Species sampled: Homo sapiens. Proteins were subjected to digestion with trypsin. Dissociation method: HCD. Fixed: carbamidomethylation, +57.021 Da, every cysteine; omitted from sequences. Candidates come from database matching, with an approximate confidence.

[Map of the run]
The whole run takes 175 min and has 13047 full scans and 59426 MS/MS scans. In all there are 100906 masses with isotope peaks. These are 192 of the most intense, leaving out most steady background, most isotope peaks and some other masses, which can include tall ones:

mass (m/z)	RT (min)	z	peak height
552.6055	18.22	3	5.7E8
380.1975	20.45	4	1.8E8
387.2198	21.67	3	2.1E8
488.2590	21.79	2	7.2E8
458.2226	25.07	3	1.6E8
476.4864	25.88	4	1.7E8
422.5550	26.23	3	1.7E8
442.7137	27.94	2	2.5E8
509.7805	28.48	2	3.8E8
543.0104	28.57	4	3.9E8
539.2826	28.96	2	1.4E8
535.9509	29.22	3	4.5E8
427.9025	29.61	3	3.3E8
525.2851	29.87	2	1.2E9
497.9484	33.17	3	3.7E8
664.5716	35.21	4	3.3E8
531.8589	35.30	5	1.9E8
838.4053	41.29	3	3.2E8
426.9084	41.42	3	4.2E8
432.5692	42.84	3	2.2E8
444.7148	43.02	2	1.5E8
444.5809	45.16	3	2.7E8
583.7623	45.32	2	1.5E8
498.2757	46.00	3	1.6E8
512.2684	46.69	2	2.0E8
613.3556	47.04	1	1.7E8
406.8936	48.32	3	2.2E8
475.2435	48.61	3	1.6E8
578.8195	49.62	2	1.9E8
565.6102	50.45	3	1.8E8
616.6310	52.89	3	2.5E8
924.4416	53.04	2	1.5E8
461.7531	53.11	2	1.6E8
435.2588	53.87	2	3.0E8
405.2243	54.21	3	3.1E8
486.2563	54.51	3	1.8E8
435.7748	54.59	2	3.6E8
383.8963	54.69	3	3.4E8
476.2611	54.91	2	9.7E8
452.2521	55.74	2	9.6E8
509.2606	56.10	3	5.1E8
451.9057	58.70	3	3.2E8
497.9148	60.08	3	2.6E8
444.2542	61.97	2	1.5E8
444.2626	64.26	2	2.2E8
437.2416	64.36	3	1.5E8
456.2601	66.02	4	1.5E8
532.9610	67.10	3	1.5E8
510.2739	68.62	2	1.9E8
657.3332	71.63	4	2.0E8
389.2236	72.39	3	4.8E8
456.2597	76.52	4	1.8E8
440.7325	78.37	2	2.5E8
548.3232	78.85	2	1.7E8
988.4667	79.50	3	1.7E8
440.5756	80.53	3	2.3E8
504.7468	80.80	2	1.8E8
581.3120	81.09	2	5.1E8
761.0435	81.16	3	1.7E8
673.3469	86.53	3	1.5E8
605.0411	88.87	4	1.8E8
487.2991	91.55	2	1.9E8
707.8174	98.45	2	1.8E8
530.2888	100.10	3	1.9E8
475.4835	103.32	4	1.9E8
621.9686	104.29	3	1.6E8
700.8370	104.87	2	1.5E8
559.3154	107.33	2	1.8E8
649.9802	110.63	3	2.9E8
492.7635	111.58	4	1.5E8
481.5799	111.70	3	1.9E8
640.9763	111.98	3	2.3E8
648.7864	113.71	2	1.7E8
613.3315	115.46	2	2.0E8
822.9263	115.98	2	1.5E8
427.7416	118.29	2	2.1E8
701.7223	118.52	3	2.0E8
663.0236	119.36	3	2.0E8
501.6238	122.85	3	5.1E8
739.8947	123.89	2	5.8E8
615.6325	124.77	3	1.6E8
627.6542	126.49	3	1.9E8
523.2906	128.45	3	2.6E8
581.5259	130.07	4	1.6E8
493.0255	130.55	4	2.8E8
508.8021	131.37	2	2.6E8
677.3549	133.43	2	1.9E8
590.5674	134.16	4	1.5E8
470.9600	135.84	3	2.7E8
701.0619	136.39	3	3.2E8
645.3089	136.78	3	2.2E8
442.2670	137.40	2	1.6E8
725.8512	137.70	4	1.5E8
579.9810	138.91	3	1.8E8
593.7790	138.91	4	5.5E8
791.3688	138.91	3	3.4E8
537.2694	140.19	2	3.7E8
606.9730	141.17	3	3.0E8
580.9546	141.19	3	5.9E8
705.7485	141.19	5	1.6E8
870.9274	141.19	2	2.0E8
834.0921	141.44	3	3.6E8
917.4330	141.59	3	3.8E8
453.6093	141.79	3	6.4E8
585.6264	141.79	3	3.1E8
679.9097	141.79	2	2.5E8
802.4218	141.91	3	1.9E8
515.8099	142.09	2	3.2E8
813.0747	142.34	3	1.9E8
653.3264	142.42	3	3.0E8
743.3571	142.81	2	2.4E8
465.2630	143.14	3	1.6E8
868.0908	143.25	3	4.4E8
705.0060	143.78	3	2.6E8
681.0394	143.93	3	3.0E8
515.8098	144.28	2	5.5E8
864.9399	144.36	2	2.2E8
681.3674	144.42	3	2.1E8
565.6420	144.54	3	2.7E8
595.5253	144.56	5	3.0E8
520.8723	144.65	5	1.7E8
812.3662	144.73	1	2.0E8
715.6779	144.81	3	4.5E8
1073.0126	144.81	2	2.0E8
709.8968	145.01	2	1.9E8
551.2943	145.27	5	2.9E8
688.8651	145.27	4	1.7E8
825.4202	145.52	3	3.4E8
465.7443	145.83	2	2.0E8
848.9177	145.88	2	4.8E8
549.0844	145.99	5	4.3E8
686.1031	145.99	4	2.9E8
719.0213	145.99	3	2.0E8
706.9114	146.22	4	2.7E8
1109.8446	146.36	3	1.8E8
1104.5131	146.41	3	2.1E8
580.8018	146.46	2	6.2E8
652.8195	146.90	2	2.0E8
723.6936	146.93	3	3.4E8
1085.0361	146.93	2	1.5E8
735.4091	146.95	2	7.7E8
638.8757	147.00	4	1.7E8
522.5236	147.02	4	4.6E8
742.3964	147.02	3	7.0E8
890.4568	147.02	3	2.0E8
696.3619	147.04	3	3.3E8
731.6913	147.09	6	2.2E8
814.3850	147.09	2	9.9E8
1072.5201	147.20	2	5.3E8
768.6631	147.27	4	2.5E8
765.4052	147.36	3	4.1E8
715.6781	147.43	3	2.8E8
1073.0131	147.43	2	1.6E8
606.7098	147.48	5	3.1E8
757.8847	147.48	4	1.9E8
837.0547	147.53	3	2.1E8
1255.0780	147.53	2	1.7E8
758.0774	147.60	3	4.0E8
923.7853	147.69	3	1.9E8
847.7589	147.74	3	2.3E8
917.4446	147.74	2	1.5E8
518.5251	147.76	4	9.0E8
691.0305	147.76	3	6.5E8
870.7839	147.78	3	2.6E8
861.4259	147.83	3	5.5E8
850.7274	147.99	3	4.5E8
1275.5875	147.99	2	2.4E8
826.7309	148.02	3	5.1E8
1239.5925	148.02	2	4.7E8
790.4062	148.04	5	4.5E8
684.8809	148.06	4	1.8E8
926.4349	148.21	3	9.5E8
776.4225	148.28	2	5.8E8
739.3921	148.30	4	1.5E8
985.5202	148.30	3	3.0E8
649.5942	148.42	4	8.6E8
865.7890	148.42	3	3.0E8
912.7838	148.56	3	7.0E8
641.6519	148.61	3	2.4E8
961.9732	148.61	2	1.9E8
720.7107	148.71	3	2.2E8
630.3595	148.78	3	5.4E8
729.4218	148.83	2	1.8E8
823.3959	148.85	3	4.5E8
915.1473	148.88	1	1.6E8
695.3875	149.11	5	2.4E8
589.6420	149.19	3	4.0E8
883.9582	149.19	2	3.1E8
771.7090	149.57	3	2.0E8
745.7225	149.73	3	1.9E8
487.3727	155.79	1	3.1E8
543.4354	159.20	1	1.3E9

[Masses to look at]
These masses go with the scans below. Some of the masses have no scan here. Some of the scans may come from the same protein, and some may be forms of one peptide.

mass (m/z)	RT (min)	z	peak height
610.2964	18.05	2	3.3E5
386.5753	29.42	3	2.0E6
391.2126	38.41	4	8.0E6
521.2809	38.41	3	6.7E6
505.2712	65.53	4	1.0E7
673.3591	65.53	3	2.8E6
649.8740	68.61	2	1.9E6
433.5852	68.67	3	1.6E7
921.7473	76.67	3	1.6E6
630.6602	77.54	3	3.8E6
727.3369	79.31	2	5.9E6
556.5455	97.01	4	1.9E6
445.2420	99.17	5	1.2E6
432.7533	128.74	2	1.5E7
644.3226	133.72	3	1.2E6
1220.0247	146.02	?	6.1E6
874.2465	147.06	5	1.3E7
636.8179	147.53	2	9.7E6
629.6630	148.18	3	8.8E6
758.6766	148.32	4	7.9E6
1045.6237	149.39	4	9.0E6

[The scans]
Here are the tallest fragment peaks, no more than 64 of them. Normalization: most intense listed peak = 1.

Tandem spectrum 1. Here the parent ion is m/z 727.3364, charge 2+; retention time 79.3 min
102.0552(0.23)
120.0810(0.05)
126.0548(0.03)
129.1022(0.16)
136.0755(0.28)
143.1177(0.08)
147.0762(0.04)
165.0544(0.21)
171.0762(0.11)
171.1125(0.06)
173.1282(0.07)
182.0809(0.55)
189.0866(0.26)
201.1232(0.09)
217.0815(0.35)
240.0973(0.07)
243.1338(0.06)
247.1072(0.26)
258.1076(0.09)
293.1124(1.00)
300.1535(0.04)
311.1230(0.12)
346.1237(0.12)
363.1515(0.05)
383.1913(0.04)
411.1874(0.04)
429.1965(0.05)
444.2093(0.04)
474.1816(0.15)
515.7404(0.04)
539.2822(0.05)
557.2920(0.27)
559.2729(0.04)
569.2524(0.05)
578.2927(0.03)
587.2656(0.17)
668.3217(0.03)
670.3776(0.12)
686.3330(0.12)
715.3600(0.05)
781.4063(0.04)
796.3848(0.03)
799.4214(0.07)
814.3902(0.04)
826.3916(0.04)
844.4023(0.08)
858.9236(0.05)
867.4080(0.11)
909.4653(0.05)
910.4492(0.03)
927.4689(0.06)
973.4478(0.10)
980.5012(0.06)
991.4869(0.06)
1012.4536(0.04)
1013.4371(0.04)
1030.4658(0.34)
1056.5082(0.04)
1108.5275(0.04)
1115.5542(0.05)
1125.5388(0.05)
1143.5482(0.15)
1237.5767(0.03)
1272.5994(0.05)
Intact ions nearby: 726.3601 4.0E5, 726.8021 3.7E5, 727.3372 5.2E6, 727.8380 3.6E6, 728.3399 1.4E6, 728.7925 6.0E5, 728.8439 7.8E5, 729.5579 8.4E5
Peak labels: nothing assigned
Rank 1: none found

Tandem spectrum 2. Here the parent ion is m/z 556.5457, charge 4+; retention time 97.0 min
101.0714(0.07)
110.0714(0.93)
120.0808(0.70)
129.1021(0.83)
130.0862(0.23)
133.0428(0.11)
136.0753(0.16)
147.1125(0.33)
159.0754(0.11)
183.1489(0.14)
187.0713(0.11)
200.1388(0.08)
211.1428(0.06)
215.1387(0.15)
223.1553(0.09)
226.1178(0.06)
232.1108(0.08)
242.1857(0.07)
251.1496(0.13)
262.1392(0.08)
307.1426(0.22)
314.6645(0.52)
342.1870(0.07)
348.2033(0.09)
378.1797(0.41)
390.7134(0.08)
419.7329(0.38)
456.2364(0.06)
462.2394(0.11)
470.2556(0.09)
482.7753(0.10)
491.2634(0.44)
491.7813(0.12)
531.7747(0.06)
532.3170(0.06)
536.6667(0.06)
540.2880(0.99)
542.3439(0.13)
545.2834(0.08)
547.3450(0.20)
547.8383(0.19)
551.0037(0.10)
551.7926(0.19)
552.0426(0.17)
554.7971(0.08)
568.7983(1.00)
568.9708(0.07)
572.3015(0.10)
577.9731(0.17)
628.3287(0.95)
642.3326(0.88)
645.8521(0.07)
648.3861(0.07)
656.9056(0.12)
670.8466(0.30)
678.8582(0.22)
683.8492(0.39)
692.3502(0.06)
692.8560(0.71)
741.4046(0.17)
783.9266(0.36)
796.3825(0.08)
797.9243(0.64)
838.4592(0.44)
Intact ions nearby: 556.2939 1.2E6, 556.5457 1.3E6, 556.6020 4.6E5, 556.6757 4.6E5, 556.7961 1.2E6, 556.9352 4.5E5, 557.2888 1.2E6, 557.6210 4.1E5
Peak labels: 147.1125 = y1 +K | 307.1426 = y2 +C | 378.1797 = y3 +A | 491.2634 = y4 +I | 314.6645 = y5++ +H | 741.4046 = y6 +L | 838.4592 = y7 +P | 419.7329 = y7++ | 470.2556 = y8++ +T | 572.3015 = y10++ +GF | 342.1870 = b3 +RAN | 390.7134 = b7++ | 482.7753 = b9++ +AL | 540.2880 = b10++ +N[Deamidated] | 568.7983 = b11++ +G | 642.3326 = b12++ +F | 692.8560 = b13++ +T | 462.2394 = b13+++ | 797.9243 = b15++ +PL | 577.9731 = b16+++ +H | 129.1021 = y1-H2O | 130.0862 = y1-NH3 | 531.7747 = b10-NH3++ | 683.8492 = b13-H2O++ | 551.7926 = prec-H2O++++ | 552.0426 = prec-NH3++++ | 183.1489 = internal PL-CO | 211.1428 = internal PL | 223.1553 = internal LH-CO | 251.1496 = internal LH | 348.2033 = internal PLH | 692.3502 = internal PLHIAC | 110.0714 = immonium H | 120.0808 = immonium F | 133.0428 = immonium C(cam)
Rank 1: RANPNARALN[Deamidated]GFTPLHIACK isolated at M+1
Probability correct: 0.90
Other candidates: none in contention
Source protein: Ankyrin-2 (ANK2, Q01484)

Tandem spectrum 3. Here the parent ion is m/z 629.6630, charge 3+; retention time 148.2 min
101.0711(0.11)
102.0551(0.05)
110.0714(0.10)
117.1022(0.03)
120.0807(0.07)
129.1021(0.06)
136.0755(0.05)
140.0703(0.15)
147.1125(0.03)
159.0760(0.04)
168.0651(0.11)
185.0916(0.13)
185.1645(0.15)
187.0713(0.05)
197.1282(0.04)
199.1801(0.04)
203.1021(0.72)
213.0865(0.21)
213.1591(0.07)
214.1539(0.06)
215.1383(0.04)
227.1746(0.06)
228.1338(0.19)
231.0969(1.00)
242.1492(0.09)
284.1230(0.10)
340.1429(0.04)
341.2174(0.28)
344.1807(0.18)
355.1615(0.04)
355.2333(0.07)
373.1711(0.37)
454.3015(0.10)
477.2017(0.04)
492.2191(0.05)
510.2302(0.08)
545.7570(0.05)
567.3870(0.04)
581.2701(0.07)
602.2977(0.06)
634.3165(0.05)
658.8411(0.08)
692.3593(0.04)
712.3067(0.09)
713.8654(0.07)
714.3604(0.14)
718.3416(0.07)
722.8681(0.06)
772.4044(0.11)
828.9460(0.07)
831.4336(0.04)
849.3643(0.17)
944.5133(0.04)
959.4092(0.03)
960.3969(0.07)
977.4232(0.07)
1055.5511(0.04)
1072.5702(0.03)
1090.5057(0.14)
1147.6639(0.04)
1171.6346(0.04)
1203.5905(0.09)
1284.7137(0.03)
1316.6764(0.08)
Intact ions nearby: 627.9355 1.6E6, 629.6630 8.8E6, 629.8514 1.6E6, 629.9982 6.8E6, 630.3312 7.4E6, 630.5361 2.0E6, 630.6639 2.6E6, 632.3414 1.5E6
Peak labels: 373.1711 = y4 | 510.2302 = y5 +H | 581.2701 = y6 +A | 712.3067 = y7 +M | 849.3643 = y8 +H | 977.4232 = y9 +Q | 1090.5057 = y10 +L | 545.7570 = y10++ | 1203.5905 = y11 +L | 602.2977 = y11++ | 1316.6764 = y12 +L | 658.8411 = y12++ | 722.8681 = y13++ +Q | 772.4044 = y14++ +V | 828.9460 = y15++ +I | 231.0969 = b2 +TE | 344.1807 = b3 +I | 355.1615 = y4-H2O | 492.2191 = y5-H2O | 959.4092 = y9-H2O | 960.3969 = y9-NH3 | 713.8654 = y13-H2O++ | 714.3604 = y13-NH3++ | 213.0865 = b2-H2O | 203.1021 = a2 | 159.0760 = internal DA-CO | 185.1645 = internal IV-CO | 187.0713 = internal DA | 199.1801 = internal LL-CO | 213.1591 = internal IV | 214.1539 = internal QL-CO | 227.1746 = internal LL | 228.1338 = internal VQ | 242.1492 = internal QL | 284.1230 = internal PDA | 340.1429 = internal HMA | 341.2174 = internal IVQ | 355.2333 = internal QLL | 454.3015 = internal IVQL | 477.2017 = internal HMAH | 101.0711 = immonium Q | 102.0551 = immonium E | 110.0714 = immonium H
Rank 1: TEIVQLLLQHMAHPDAA
Probability correct: 0.99
Other candidates: none in contention
Source protein: Ankyrin-2 (ANK2, Q01484)

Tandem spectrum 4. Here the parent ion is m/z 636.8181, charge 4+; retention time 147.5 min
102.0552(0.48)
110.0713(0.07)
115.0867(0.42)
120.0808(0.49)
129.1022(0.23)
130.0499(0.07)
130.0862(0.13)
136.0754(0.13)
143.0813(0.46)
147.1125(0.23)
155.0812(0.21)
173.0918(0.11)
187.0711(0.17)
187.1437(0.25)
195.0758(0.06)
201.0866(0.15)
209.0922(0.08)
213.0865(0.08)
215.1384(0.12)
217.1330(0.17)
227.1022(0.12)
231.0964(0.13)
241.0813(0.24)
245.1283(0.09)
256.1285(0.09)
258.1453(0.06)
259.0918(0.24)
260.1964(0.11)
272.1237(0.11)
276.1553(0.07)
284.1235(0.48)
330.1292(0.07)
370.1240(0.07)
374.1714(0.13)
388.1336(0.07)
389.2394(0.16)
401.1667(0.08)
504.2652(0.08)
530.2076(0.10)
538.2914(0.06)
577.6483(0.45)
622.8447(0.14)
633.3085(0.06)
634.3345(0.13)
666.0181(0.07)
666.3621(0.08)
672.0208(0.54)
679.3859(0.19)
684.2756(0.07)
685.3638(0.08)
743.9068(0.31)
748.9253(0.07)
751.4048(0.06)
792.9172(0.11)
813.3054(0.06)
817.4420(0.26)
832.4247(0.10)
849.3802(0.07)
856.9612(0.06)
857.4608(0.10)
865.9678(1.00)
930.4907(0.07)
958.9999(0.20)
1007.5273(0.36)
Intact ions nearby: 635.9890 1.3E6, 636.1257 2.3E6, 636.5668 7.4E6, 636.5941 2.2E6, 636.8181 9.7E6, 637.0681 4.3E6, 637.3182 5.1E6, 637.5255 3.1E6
Peak labels: 147.1125 = y1 +K | 276.1553 = y2 +E | 389.2394 = y3 +L | 504.2652 = y4 +D | 633.3085 = y5 +E | 622.8447 = y10++ | 679.3859 = y11++ +I | 743.9068 = y12++ +E | 817.4420 = y13++ +F | 865.9678 = y14++ +P | 577.6483 = y14+++ | 930.4907 = y15++ +E | 958.9999 = y16++ +G | 1007.5273 = y17++ +P | 672.0208 = y17+++ | 143.0813 = b2 +AA | 272.1237 = b3 +E | 401.1667 = b4 +E | 530.2076 = b5 +E | 684.2756 = b7 +PG | 129.1022 = y1-H2O | 130.0862 = y1-NH3 | 258.1453 = y2-H2O | 856.9612 = y14-H2O++ | 857.4608 = y14-NH3++ | 115.0867 = a2 | 155.0812 = internal PG | 173.0918 = internal AE-CO | 187.0711 = internal GE | 201.0866 = internal AE | 209.0922 = internal EP-H2O | 217.1330 = internal PF-CO | 227.1022 = internal EP | 231.0964 = internal EE-CO | 241.0813 = internal EE-H2O | 245.1283 = internal PF | 259.0918 = internal EE | 284.1235 = internal EPG | 330.1292 = internal AEE | 370.1240 = internal EEE-H2O | 374.1714 = internal EPF | 388.1336 = internal EEE | 102.0552 = immonium E | 120.0808 = immonium F
Rank 1: AAEEEPGEPFEIVERVKEDLEK isolated at M+1
Probability correct: 0.99
Other candidates: none in contention
Source protein: Ankyrin-2 (ANK2, Q01484)

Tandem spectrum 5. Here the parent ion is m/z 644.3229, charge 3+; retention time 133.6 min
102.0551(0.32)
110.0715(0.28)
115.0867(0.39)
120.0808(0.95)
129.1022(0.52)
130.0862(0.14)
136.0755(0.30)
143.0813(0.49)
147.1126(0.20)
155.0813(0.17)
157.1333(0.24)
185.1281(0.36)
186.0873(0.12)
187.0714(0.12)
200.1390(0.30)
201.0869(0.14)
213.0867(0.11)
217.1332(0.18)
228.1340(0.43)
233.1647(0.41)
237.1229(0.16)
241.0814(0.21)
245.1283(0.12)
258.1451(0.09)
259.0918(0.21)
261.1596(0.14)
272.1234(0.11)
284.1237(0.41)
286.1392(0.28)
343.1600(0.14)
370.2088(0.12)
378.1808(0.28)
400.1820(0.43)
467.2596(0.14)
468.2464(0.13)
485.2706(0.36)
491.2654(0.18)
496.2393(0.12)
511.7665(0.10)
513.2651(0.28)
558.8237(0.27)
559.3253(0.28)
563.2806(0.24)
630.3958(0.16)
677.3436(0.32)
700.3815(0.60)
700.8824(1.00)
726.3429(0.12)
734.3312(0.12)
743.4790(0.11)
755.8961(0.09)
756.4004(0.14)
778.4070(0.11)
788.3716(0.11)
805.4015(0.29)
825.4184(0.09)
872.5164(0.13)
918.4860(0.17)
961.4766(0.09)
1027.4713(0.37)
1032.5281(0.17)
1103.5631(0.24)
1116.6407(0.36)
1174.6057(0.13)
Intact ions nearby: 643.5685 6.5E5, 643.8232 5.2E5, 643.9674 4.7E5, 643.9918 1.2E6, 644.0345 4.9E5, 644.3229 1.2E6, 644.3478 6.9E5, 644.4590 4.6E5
Peak labels: 147.1126 = y1 +K | 630.3958 = y5 | 743.4790 = y6 +I | 872.5164 = y7 +E | 1116.6407 = y9 +PF | 558.8237 = y9++ | 700.3815 = y12++ +PGE | 143.0813 = b2 +AA | 272.1234 = b3 +E | 129.1022 = y1-H2O | 130.0862 = y1-NH3 | 755.8961 = y13-H2O++ | 115.0867 = a2 | 284.1237 = internal EPG | 102.0551 = immonium E | 120.0808 = immonium F | 559.3253 = y9++ M+1 | 700.8824 = y12++ M+1 | 756.4004 = y13-H2O++ M+1
Rank 1: AAEEEPGEPFEIVERVK isolated at M+2
Probability correct: 0.99
Other candidates: none in contention
Source protein: Ankyrin-2 (ANK2, Q01484)

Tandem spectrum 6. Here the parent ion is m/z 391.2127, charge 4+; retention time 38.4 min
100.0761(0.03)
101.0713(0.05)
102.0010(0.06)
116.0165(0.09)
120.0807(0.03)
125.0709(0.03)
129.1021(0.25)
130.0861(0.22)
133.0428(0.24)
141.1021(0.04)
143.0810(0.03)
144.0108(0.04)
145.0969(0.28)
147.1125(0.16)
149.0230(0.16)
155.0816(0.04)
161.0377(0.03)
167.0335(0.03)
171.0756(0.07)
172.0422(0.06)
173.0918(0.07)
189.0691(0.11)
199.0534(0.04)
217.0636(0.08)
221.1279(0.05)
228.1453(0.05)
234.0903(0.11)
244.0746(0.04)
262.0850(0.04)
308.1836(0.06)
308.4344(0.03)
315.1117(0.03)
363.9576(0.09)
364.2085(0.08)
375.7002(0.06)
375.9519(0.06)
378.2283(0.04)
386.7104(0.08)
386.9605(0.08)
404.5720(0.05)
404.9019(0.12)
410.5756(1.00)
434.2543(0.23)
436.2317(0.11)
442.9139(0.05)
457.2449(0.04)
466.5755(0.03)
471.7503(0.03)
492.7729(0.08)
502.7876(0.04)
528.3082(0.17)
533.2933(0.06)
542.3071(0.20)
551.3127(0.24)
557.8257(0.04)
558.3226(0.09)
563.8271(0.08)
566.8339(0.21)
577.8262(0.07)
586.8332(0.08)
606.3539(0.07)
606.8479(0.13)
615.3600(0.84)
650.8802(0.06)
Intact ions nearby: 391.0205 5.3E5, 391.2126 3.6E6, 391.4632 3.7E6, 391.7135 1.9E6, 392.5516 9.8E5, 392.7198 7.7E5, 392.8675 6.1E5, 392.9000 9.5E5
Peak labels: 147.1125 = y1 +K | 566.8339 = y9++ | 378.2283 = y9+++ | 615.3600 = y10++ +P | 410.5756 = y10+++ | 308.1836 = y10++++ | 650.8802 = y11++ +A | 434.2543 = y11+++ | 262.0850 = b2 +CT | 129.1021 = y1-H2O | 130.0861 = y1-NH3 | 557.8257 = y9-H2O++ | 558.3226 = y9-NH3++ | 606.3539 = y10-H2O++ | 606.8479 = y10-NH3++ | 244.0746 = b2-H2O | 315.1117 = b3-H2O | 133.0428 = a1 | 234.0903 = a2 | 386.7104 = prec-H2O++++ | 145.0969 = internal TA-CO | 155.0816 = internal TA-H2O | 173.0918 = internal TA | 308.4344 = y10++++ M+1 | 386.9605 = prec-H2O++++ M+1
Rank 1: CTAPTRVTCRLVK
Probability correct: 0.90
Other candidates: none in contention
Source protein: Ankyrin-2 (ANK2, Q01484)

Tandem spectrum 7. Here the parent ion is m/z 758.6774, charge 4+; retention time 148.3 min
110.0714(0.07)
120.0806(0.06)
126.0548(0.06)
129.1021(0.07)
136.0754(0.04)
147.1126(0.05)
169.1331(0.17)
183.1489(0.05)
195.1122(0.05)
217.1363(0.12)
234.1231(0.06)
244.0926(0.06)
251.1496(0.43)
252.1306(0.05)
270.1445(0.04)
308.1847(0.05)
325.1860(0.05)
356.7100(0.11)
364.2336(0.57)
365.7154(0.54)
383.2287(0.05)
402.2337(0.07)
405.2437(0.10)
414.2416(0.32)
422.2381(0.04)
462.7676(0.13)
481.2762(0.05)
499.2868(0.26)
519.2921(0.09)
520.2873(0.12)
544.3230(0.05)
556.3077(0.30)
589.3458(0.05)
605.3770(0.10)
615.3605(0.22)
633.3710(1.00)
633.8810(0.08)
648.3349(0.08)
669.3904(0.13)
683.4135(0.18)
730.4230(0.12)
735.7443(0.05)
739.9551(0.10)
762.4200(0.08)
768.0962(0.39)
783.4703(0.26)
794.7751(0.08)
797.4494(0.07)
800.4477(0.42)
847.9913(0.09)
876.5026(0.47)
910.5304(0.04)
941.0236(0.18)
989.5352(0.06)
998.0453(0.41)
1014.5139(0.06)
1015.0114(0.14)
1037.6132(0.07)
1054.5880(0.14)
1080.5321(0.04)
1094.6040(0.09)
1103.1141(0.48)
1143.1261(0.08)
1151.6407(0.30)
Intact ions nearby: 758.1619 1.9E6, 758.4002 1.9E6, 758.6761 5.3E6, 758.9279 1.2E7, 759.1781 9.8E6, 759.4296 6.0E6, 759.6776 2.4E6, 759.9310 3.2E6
Peak labels: 147.1126 = y1 +K | 402.2337 = y4 +PGT | 499.2868 = y5 +P | 556.3077 = y6 +G | 669.3904 = y7 +L | 797.4494 = y8 +Q | 910.5304 = y9 +L | 633.8810 = y12++ +SRI | 683.4135 = y13++ +V | 739.9551 = y14++ +L | 783.4703 = y15++ +S | 847.9913 = y16++ +E | 876.5026 = y17++ +G | 941.0236 = y18++ +E | 998.0453 = y19++ +N | 1054.5880 = y20++ +L | 1103.1141 = y21++ +P | 735.7443 = y21+++ | 768.0962 = y22+++ +P | 800.4477 = y23+++ +P | 251.1496 = b2 +LH | 364.2336 = b3 +L | 633.3710 = b6 +PTA | 730.4230 = b7 +P | 365.7154 = b7++ | 414.2416 = b8++ +P | 462.7676 = b9++ +P | 1037.6132 = b10 +L | 129.1021 = y1-H2O | 481.2762 = y5-H2O | 270.1445 = y6-NH3++ | 989.5352 = y19-NH3++ | 1094.6040 = y21-NH3++ | 1143.1261 = y22-NH3++ | 544.3230 = b5-H2O | 615.3605 = b6-H2O | 308.1847 = b6-H2O++ | 356.7100 = b7-H2O++ | 605.3770 = a6 | 195.1122 = internal PP | 244.0926 = internal NE | 325.1860 = internal PLN | 383.2287 = internal LPTA | 422.2381 = internal PPLN | 519.2921 = internal PPPLN | 648.3349 = internal PPPLNE | 110.0714 = immonium H
Rank 1: LHLPTAPPPLNEGESLVSRILQLGPPGTK
Probability correct: 0.99
Other candidates: none in contention
Source protein: Ankyrin-2 (ANK2, Q01484)

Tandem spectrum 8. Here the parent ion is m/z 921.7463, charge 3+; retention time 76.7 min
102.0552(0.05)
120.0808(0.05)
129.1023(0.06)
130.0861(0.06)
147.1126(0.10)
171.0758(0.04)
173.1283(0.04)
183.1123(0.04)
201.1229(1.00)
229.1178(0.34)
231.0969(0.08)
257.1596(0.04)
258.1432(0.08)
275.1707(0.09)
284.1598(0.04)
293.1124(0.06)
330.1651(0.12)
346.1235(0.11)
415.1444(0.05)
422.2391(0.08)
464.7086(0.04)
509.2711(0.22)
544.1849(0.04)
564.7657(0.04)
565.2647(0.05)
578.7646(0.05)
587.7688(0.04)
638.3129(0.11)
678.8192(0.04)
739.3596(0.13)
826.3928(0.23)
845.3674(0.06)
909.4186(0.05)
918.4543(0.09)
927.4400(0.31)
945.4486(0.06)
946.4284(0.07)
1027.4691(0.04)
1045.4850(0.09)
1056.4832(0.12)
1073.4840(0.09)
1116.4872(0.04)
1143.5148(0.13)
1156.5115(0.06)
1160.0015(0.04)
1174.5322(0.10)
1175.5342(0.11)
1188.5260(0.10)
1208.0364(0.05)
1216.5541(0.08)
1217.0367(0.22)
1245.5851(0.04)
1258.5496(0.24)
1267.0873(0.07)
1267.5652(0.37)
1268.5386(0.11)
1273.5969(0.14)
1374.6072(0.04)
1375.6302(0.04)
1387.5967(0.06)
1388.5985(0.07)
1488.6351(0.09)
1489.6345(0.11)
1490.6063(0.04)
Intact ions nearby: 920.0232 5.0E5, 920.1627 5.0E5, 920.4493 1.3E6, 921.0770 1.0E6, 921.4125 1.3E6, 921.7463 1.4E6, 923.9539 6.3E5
Peak labels: 147.1126 = y1 +K | 275.1707 = y2 +Q | 422.2391 = y3 +F | 509.2711 = y4 +S | 638.3129 = y5 +E | 739.3596 = y6 +T | 826.3928 = y7 +S | 927.4400 = y8 +T | 1056.4832 = y9 +E | 1143.5148 = y10 +S | 1258.5496 = y11 +D | 1488.6351 = y13 +TE | 229.1178 = b2 +DI | 330.1651 = b3 +T | 1073.4840 = b11 | 1174.5322 = b12 +T | 587.7688 = b12++ | 1273.5969 = b13 +V | 129.1023 = y1-H2O | 130.0861 = y1-NH3 | 257.1596 = y2-H2O | 258.1432 = y2-NH3 | 1156.5115 = b12-H2O | 578.7646 = b12-H2O++ | 678.8192 = b14-H2O++ | 201.1229 = a2 | 1045.4850 = a11 | 231.0969 = internal TE | 346.1235 = internal SEE | 102.0552 = immonium E | 120.0808 = immonium F | 1175.5342 = b12 M+1 | 1489.6345 = y13 M+1
Rank 1: DITGGSEERGATVTEDSETSTESFQK isolated at M+2
Probability correct: 0.99
Other candidates: none in contention
Source protein: Ankyrin-2 (ANK2, Q01484)

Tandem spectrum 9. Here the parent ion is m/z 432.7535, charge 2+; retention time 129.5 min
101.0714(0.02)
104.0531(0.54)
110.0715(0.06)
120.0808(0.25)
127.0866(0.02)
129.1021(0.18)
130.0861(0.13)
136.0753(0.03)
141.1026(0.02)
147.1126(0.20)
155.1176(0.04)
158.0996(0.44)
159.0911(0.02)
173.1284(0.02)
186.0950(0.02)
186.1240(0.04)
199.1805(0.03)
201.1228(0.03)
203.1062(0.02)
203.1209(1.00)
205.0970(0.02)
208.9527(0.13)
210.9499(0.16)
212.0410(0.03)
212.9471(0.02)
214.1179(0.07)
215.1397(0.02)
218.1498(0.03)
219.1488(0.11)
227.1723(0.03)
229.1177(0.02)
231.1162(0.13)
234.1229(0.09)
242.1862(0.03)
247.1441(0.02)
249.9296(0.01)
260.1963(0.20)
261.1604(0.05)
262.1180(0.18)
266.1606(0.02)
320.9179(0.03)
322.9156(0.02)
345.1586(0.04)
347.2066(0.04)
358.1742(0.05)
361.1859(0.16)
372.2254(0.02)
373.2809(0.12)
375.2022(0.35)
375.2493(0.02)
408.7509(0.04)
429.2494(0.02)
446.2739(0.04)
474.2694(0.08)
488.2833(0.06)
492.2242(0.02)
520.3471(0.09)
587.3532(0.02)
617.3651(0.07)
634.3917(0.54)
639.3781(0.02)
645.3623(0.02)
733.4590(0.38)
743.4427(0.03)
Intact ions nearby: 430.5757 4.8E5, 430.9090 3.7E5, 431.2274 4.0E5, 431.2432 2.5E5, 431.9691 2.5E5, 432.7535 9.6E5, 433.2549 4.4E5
Peak labels: 147.1126 = y1 +K | 260.1963 = y2 +L | 373.2809 = y3 +L | 520.3471 = y4 +F | 634.3917 = y5 +N | 733.4590 = y6 +V | 231.1162 = b2 +MV | 345.1586 = b3 +N | 492.2242 = b4 +F | 129.1021 = y1-H2O | 130.0861 = y1-NH3 | 242.1862 = y2-H2O | 617.3651 = y5-NH3 | 203.1209 = a2 | 186.1240 = internal VN-CO | 214.1179 = internal VN | 234.1229 = internal NF-CO | 261.1604 = internal FL | 262.1180 = internal NF | 361.1859 = internal VNF | 375.2022 = internal NFL | 474.2694 = internal VNFL | 488.2833 = internal NFLL | 104.0531 = immonium M | 120.0808 = immonium F
Rank 1: MVNFLLK
Probability correct: 0.99
Other candidates: none in contention
Source protein: Ankyrin-2 (ANK2, Q01484)

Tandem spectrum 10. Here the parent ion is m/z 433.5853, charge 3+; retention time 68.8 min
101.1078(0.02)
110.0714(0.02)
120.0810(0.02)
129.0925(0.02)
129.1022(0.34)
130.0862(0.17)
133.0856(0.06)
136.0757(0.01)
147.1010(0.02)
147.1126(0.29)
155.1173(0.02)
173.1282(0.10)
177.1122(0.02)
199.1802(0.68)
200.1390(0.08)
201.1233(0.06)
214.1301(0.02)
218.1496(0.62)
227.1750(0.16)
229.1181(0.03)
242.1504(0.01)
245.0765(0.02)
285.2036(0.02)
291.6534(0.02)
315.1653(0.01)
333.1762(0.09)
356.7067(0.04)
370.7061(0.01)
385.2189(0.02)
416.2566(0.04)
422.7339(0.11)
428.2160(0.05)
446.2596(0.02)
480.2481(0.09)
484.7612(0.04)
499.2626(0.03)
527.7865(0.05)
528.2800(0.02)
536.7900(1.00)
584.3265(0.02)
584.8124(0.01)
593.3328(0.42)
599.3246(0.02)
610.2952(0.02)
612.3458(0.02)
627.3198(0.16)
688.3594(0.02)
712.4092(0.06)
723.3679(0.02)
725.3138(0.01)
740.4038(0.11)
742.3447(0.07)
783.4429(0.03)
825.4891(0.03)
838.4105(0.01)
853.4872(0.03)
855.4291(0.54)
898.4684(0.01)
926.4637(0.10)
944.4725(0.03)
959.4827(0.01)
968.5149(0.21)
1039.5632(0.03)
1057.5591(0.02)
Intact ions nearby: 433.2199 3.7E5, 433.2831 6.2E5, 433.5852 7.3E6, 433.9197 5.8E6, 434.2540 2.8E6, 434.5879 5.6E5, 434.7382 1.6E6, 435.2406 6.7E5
Peak labels: 147.1126 = y1 +K | 218.1496 = y2 +A | 333.1762 = y3 +D | 446.2596 = y4 +I | 688.3594 = y7 +GGQ | 422.7339 = y8++ +R | 959.4827 = y9 +D | 480.2481 = y9++ | 536.7900 = y10++ +L | 593.3328 = y11++ +L | 227.1750 = b2 +LL | 853.4872 = b8 | 129.1022 = y1-H2O | 130.0862 = y1-NH3 | 200.1390 = y2-H2O | 201.1233 = y2-NH3 | 315.1653 = y3-H2O | 527.7865 = y10-H2O++ | 528.2800 = y10-NH3++ | 584.3265 = y11-H2O++ | 584.8124 = y11-NH3++ | 199.1802 = a2 | 825.4891 = a8 | 214.1301 = internal RG | 229.1181 = internal LD | 242.1504 = internal QI | 385.2189 = internal LDR | 428.2160 = internal QIDA | 101.1078 = immonium K
Rank 1: LLLDRGGQIDAK
Probability correct: 0.99
Other candidates: none in contention
Source protein: Ankyrin-2 (ANK2, Q01484)

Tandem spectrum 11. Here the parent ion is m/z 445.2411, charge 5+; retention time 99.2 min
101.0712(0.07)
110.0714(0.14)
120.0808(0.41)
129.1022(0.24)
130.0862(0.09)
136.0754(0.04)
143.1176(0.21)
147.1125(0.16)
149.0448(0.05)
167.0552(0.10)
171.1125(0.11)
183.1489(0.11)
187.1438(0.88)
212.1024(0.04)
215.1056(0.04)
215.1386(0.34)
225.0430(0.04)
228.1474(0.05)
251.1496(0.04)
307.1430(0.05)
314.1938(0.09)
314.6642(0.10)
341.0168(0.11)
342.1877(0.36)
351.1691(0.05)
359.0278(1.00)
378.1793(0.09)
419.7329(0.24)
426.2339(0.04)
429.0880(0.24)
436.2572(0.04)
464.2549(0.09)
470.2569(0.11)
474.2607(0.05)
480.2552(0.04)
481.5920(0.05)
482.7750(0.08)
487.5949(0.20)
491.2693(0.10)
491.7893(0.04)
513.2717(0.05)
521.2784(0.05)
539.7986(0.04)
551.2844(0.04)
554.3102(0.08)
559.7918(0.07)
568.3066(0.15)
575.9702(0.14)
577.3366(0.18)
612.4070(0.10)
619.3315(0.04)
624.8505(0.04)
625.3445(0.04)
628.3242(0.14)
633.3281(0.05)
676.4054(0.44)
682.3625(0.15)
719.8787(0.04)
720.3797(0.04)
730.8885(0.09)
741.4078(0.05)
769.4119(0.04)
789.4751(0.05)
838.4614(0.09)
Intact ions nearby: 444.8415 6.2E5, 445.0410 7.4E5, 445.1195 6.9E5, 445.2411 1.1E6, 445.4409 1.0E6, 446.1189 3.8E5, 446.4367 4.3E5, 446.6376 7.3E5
Peak labels: 147.1125 = y1 +K | 307.1430 = y2 +C | 378.1793 = y3 +A | 491.2693 = y4 +I | 628.3242 = y5 +H | 314.6642 = y5++ | 741.4078 = y6 +L | 838.4614 = y7 +P | 419.7329 = y7++ | 470.2569 = y8++ +T | 228.1474 = b2 +RA | 342.1877 = b3 +N | 426.2339 = b8++ | 482.7750 = b9++ +L | 539.7986 = b10++ +N | 568.3066 = b11++ +G | 129.1022 = y1-H2O | 130.0862 = y1-NH3 | 474.2607 = b9-NH3++ | 559.7918 = b11-NH3++ | 633.3281 = b12-NH3++ | 314.1938 = a3 | 110.0714 = immonium H | 120.0808 = immonium F
Rank 1: RANPNARALNGFTPLHIACK isolated at M+1
Probability correct: 0.99
Other candidates: none in contention
Source protein: Ankyrin-2 (ANK2, Q01484)

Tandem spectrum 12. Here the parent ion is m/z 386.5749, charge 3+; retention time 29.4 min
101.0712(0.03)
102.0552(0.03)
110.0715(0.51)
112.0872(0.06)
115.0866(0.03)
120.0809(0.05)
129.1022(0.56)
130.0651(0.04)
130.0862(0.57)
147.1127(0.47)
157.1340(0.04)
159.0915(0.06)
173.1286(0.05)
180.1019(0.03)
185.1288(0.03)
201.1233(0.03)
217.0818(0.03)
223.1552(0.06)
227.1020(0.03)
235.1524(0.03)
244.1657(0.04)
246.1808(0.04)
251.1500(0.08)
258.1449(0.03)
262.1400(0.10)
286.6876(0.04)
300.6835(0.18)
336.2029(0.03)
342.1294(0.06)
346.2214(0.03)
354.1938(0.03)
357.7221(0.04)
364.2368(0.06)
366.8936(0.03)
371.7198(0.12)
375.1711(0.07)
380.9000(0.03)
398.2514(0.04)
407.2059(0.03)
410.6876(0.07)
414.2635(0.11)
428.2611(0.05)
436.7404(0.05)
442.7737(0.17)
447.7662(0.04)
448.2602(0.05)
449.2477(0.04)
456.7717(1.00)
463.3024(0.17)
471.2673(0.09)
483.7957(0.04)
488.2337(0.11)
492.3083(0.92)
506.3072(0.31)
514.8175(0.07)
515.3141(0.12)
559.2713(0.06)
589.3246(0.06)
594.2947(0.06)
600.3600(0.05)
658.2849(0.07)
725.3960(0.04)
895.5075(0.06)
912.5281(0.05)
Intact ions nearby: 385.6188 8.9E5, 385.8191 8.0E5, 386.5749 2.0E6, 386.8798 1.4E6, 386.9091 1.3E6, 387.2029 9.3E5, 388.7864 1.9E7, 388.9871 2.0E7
Peak labels: 147.1127 = y1 +K | 246.1808 = y2 +V | 235.1524 = b4++ | 371.7198 = b7++ +VSS | 428.2611 = b8++ +I | 912.5281 = b9 +G | 456.7717 = b9++ | 506.3072 = b10++ +V | 129.1022 = y1-H2O | 130.0862 = y1-NH3 | 895.5075 = b9-NH3 | 447.7662 = b9-H2O++ | 448.2602 = b9-NH3++ | 380.9000 = prec-NH3+++ | 173.1286 = internal SI-CO | 201.1233 = internal SI | 258.1449 = internal SIG | 112.0872 = immonium R-NH3
Rank 1: RGVRVSSIGVK
Probability correct: 0.99
Other candidates: none in contention
Source protein: Ankyrin-2 (ANK2, Q01484)

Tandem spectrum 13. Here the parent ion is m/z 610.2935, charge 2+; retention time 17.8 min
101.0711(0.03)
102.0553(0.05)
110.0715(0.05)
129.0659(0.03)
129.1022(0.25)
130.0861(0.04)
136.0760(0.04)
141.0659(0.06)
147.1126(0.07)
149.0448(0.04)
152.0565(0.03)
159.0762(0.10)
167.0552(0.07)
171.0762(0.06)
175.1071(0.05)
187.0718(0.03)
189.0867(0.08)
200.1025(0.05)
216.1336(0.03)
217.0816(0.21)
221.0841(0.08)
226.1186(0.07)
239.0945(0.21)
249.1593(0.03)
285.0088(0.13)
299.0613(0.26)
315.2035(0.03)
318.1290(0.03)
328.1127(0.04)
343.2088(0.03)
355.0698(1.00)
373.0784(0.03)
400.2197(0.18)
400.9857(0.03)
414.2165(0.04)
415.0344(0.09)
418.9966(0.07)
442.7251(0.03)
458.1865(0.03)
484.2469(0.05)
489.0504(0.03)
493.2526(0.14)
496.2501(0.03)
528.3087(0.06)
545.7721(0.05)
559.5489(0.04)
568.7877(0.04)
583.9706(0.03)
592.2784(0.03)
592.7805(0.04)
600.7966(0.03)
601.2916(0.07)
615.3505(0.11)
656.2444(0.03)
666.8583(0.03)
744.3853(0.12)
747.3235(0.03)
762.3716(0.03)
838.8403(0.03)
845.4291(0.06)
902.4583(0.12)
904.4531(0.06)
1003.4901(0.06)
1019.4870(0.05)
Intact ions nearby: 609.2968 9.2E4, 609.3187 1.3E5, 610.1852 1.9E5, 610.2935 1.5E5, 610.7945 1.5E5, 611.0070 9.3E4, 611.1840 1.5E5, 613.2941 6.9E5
Peak labels: 175.1071 = y2 +GV | 400.2197 = y4 +PQ | 528.3087 = y5 +K | 615.3505 = y6 +S | 744.3853 = y7 +E | 845.4291 = y8 +T | 902.4583 = y9 +G | 1003.4901 = y10 +T | 217.0816 = b2 +TD | 318.1290 = b3 +T | 414.2165 = y8-H2O++ | 442.7251 = y9-H2O++ | 493.2526 = y10-H2O++ | 458.1865 = b5-H2O | 189.0867 = a2 | 601.2916 = prec-H2O++ | 101.0711 = immonium Q | 102.0553 = immonium E
Rank 1: TDTGTESKPQGV
Probability correct: 0.99
Other candidates: none in contention
Source protein: Ankyrin-2 (ANK2, Q01484)

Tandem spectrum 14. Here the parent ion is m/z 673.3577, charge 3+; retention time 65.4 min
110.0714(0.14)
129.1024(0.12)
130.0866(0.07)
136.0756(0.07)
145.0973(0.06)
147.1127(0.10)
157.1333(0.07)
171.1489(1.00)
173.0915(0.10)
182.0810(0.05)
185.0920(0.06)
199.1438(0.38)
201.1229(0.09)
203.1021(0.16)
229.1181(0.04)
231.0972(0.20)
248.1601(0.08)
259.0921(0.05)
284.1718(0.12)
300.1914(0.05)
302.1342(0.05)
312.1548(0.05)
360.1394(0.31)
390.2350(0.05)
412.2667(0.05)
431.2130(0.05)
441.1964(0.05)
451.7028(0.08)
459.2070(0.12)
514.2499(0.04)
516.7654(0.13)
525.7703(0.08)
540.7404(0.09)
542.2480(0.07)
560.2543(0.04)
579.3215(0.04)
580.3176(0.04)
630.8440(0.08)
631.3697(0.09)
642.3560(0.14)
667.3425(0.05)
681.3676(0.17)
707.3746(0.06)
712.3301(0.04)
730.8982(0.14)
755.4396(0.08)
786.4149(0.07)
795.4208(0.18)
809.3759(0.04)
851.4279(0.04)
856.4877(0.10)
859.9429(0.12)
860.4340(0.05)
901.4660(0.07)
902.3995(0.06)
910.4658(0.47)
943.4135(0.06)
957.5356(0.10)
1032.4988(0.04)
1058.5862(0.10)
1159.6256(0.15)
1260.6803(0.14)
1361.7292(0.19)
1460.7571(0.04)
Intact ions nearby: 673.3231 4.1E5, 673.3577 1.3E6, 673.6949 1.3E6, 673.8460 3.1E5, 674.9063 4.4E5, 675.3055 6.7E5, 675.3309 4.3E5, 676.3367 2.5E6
Peak labels: 147.1127 = y1 +K | 284.1718 = y2 +H | 412.2667 = y3 +K | 642.3560 = y5 +TE | 755.4396 = y6 +I | 856.4877 = y7 +T | 957.5356 = y8 +T | 1058.5862 = y9 +T | 1159.6256 = y10 +T | 580.3176 = y10++ | 1260.6803 = y11 +T | 630.8440 = y11++ | 1361.7292 = y12 +T | 681.3676 = y12++ | 730.8982 = y13++ +V | 795.4208 = y14++ +E | 859.9429 = y15++ +E | 910.4658 = y16++ +T | 199.1438 = b2 +VV | 300.1914 = b3 +T | 129.1024 = y1-H2O | 130.0866 = y1-NH3 | 786.4149 = y14-H2O++ | 851.4279 = y15-NH3++ | 901.4660 = y16-H2O++ | 171.1489 = a2 | 185.0920 = internal TT-H2O | 201.1229 = internal VT | 203.1021 = internal TT | 229.1181 = internal EV | 231.0972 = internal TE | 259.0921 = internal EE | 360.1394 = internal TEE | 431.2130 = internal EVTT | 459.2070 = internal VTEE | 110.0714 = immonium H
Rank 1: VVTEEVTTTTTTITEKHK
Probability correct: 0.99
Other candidates: none in contention
Source protein: Ankyrin-2 (ANK2, Q01484)

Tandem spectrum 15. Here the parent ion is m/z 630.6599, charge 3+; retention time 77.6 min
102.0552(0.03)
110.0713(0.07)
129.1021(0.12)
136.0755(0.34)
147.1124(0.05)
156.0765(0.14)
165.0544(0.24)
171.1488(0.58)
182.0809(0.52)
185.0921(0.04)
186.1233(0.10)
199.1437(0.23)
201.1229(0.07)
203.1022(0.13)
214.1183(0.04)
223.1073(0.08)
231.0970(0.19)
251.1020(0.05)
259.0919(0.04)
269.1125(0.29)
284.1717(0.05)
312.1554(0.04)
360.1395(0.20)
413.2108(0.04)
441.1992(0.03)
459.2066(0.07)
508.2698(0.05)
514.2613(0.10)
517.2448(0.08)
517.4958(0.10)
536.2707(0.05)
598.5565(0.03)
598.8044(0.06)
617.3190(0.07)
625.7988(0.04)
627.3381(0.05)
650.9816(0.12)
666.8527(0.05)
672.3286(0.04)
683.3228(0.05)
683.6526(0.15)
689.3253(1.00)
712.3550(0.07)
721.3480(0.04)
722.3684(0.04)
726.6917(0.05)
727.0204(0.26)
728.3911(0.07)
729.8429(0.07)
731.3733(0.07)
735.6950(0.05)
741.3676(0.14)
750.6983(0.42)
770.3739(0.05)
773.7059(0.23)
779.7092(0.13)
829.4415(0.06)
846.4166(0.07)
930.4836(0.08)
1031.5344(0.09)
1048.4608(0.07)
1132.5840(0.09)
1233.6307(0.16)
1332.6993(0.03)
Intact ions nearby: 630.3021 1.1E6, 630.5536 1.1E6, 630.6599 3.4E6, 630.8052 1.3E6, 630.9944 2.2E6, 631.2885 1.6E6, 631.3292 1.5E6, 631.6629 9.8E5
Relative to scan 14, this peptide measures about 128.09 Da lighter. Recurring here: that scan's b2. Moved by the same mass: that scan's y2 to 156.0765 (y1 here), y3 to 284.1717 (y2 here), y5 to 514.2613 (y4 here), y7 to 728.3911 (y6 here), y8 to 829.4415 (y7 here).
Peak labels: 156.0765 = y1 +H | 284.1717 = y2 +K | 413.2108 = y3 +E | 514.2613 = y4 +T | 728.3911 = y6 +TI | 829.4415 = y7 +T | 930.4836 = y8 +T | 1031.5344 = y9 +T | 1132.5840 = y10 +T | 1233.6307 = y11 +T | 617.3190 = y11++ | 1332.6993 = y12 +V | 666.8527 = y12++ | 731.3733 = y13++ +E | 846.4166 = y15++ +TE | 199.1437 = b2 +VV | 722.3684 = y13-H2O++ | 171.1488 = a2 | 360.1395 = internal TEE | 459.2066 = internal VTEE | 102.0552 = immonium E | 110.0713 = immonium H
Rank 1: VVTEEVTTTTTTITEKH
Probability correct: 0.99
Other candidates: none in contention
Source protein: Ankyrin-2 (ANK2, Q01484)

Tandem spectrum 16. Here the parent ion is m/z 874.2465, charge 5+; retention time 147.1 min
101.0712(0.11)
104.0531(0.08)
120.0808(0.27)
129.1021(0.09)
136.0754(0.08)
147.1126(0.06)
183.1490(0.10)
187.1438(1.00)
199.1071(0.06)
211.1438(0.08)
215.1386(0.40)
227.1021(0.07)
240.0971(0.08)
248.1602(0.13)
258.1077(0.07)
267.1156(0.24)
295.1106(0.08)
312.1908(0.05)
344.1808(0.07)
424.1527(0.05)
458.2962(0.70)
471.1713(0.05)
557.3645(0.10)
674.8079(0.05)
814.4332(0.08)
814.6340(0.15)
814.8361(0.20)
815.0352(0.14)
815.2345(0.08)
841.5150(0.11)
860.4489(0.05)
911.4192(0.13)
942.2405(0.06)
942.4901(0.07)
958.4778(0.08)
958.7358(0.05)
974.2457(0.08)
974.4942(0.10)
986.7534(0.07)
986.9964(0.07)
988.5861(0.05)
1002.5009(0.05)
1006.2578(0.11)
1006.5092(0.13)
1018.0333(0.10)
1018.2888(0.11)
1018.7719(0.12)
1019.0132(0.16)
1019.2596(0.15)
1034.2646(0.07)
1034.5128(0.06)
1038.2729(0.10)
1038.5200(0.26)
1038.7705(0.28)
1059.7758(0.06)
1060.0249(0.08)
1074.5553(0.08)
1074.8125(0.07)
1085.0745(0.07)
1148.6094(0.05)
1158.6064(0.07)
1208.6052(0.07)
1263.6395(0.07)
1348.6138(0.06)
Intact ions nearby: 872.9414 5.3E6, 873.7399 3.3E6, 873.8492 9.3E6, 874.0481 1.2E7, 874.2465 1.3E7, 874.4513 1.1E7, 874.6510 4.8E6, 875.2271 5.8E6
Peak labels: 147.1126 = y1 +K | 248.1602 = y2 +T | 458.2962 = y4 +PL | 557.3645 = y5 +V | 841.5150 = y8 +GNL | 988.5861 = y9 +F | 1148.6094 = y10 +C | 1263.6395 = y11 +D | 215.1386 = b2 +TL | 344.1808 = b3 +E | 129.1021 = y1-H2O | 187.1438 = a2 | 312.1908 = internal PLT | 101.0712 = immonium Q | 120.0808 = immonium F | 136.0754 = immonium Y
Rank 1: TLEQQEN[Deamidated]FAEVARSRDVEVLEGKPIYVDCFGNLVPLTK isolated at M+2
Probability correct: 0.50
Other candidates: TLEQQ[Deamidated]ENFAEVARSRDVEVLEGKPIYVDCFGNLVPLTK isolated at M+2, 0.15; TLEQ[Deamidated]QENFAEVARSRDVEVLEGKPIYVDCFGNLVPLTK isolated at M+2, 0.10; TLEQQENFAEVARSRDVEVLEGKPIYVDCFGNLVPLTK isolated at M+3, 0.10
Source protein: Ankyrin-2 (ANK2, Q01484)

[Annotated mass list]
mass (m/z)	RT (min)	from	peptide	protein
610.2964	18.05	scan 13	TDTGTESKPQGV	ANK2
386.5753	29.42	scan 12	RGVRVSSIGVK	ANK2
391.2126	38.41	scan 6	CTAPTRVTCRLVK	ANK2
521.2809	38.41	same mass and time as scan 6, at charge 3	CTAPTRVTCRLVK	ANK2
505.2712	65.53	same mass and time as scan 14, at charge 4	VVTEEVTTTTTTITEKHK	ANK2
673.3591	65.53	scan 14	VVTEEVTTTTTTITEKHK	ANK2
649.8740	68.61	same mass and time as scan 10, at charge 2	LLLDRGGQIDAK	ANK2
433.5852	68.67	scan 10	LLLDRGGQIDAK	ANK2
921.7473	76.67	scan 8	DITGGSEERGATVTEDSETSTESFQK isolated at M+2	ANK2
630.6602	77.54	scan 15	VVTEEVTTTTTTITEKH	ANK2
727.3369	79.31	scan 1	unknown	-
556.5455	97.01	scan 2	RANPNARALN[Deamidated]GFTPLHIACK isolated at M+1	ANK2
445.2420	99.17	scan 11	RANPNARALNGFTPLHIACK isolated at M+1	ANK2
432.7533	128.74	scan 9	MVNFLLK	ANK2
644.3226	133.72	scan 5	AAEEEPGEPFEIVERVK isolated at M+2	ANK2
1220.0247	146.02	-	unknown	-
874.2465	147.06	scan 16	TLEQQEN[Deamidated]FAEVARSRDVEVLEGKPIYVDCFGNLVPLTK isolated at M+2 (uncertain)	ANK2
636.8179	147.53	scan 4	AAEEEPGEPFEIVERVKEDLEK isolated at M+1	ANK2
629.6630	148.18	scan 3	TEIVQLLLQHMAHPDAA	ANK2
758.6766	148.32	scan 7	LHLPTAPPPLNEGESLVSRILQLGPPGTK	ANK2
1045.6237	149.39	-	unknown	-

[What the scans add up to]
- Scans 2, 3, 4, 5, 6, 7, 8, 9, 10, 11, 12, 13, 14, 15 and 16: 14 peptides of Ankyrin-2 (ANK2, Q01484). These scans cover residues 284-295, 388-407, 510-526, 743-749, 815-832, 998-1010, 1044-1072, 1357-1394, 1540-1561, 2066-2076, 2284-2309 and 2391-2402 of its 3957 residues.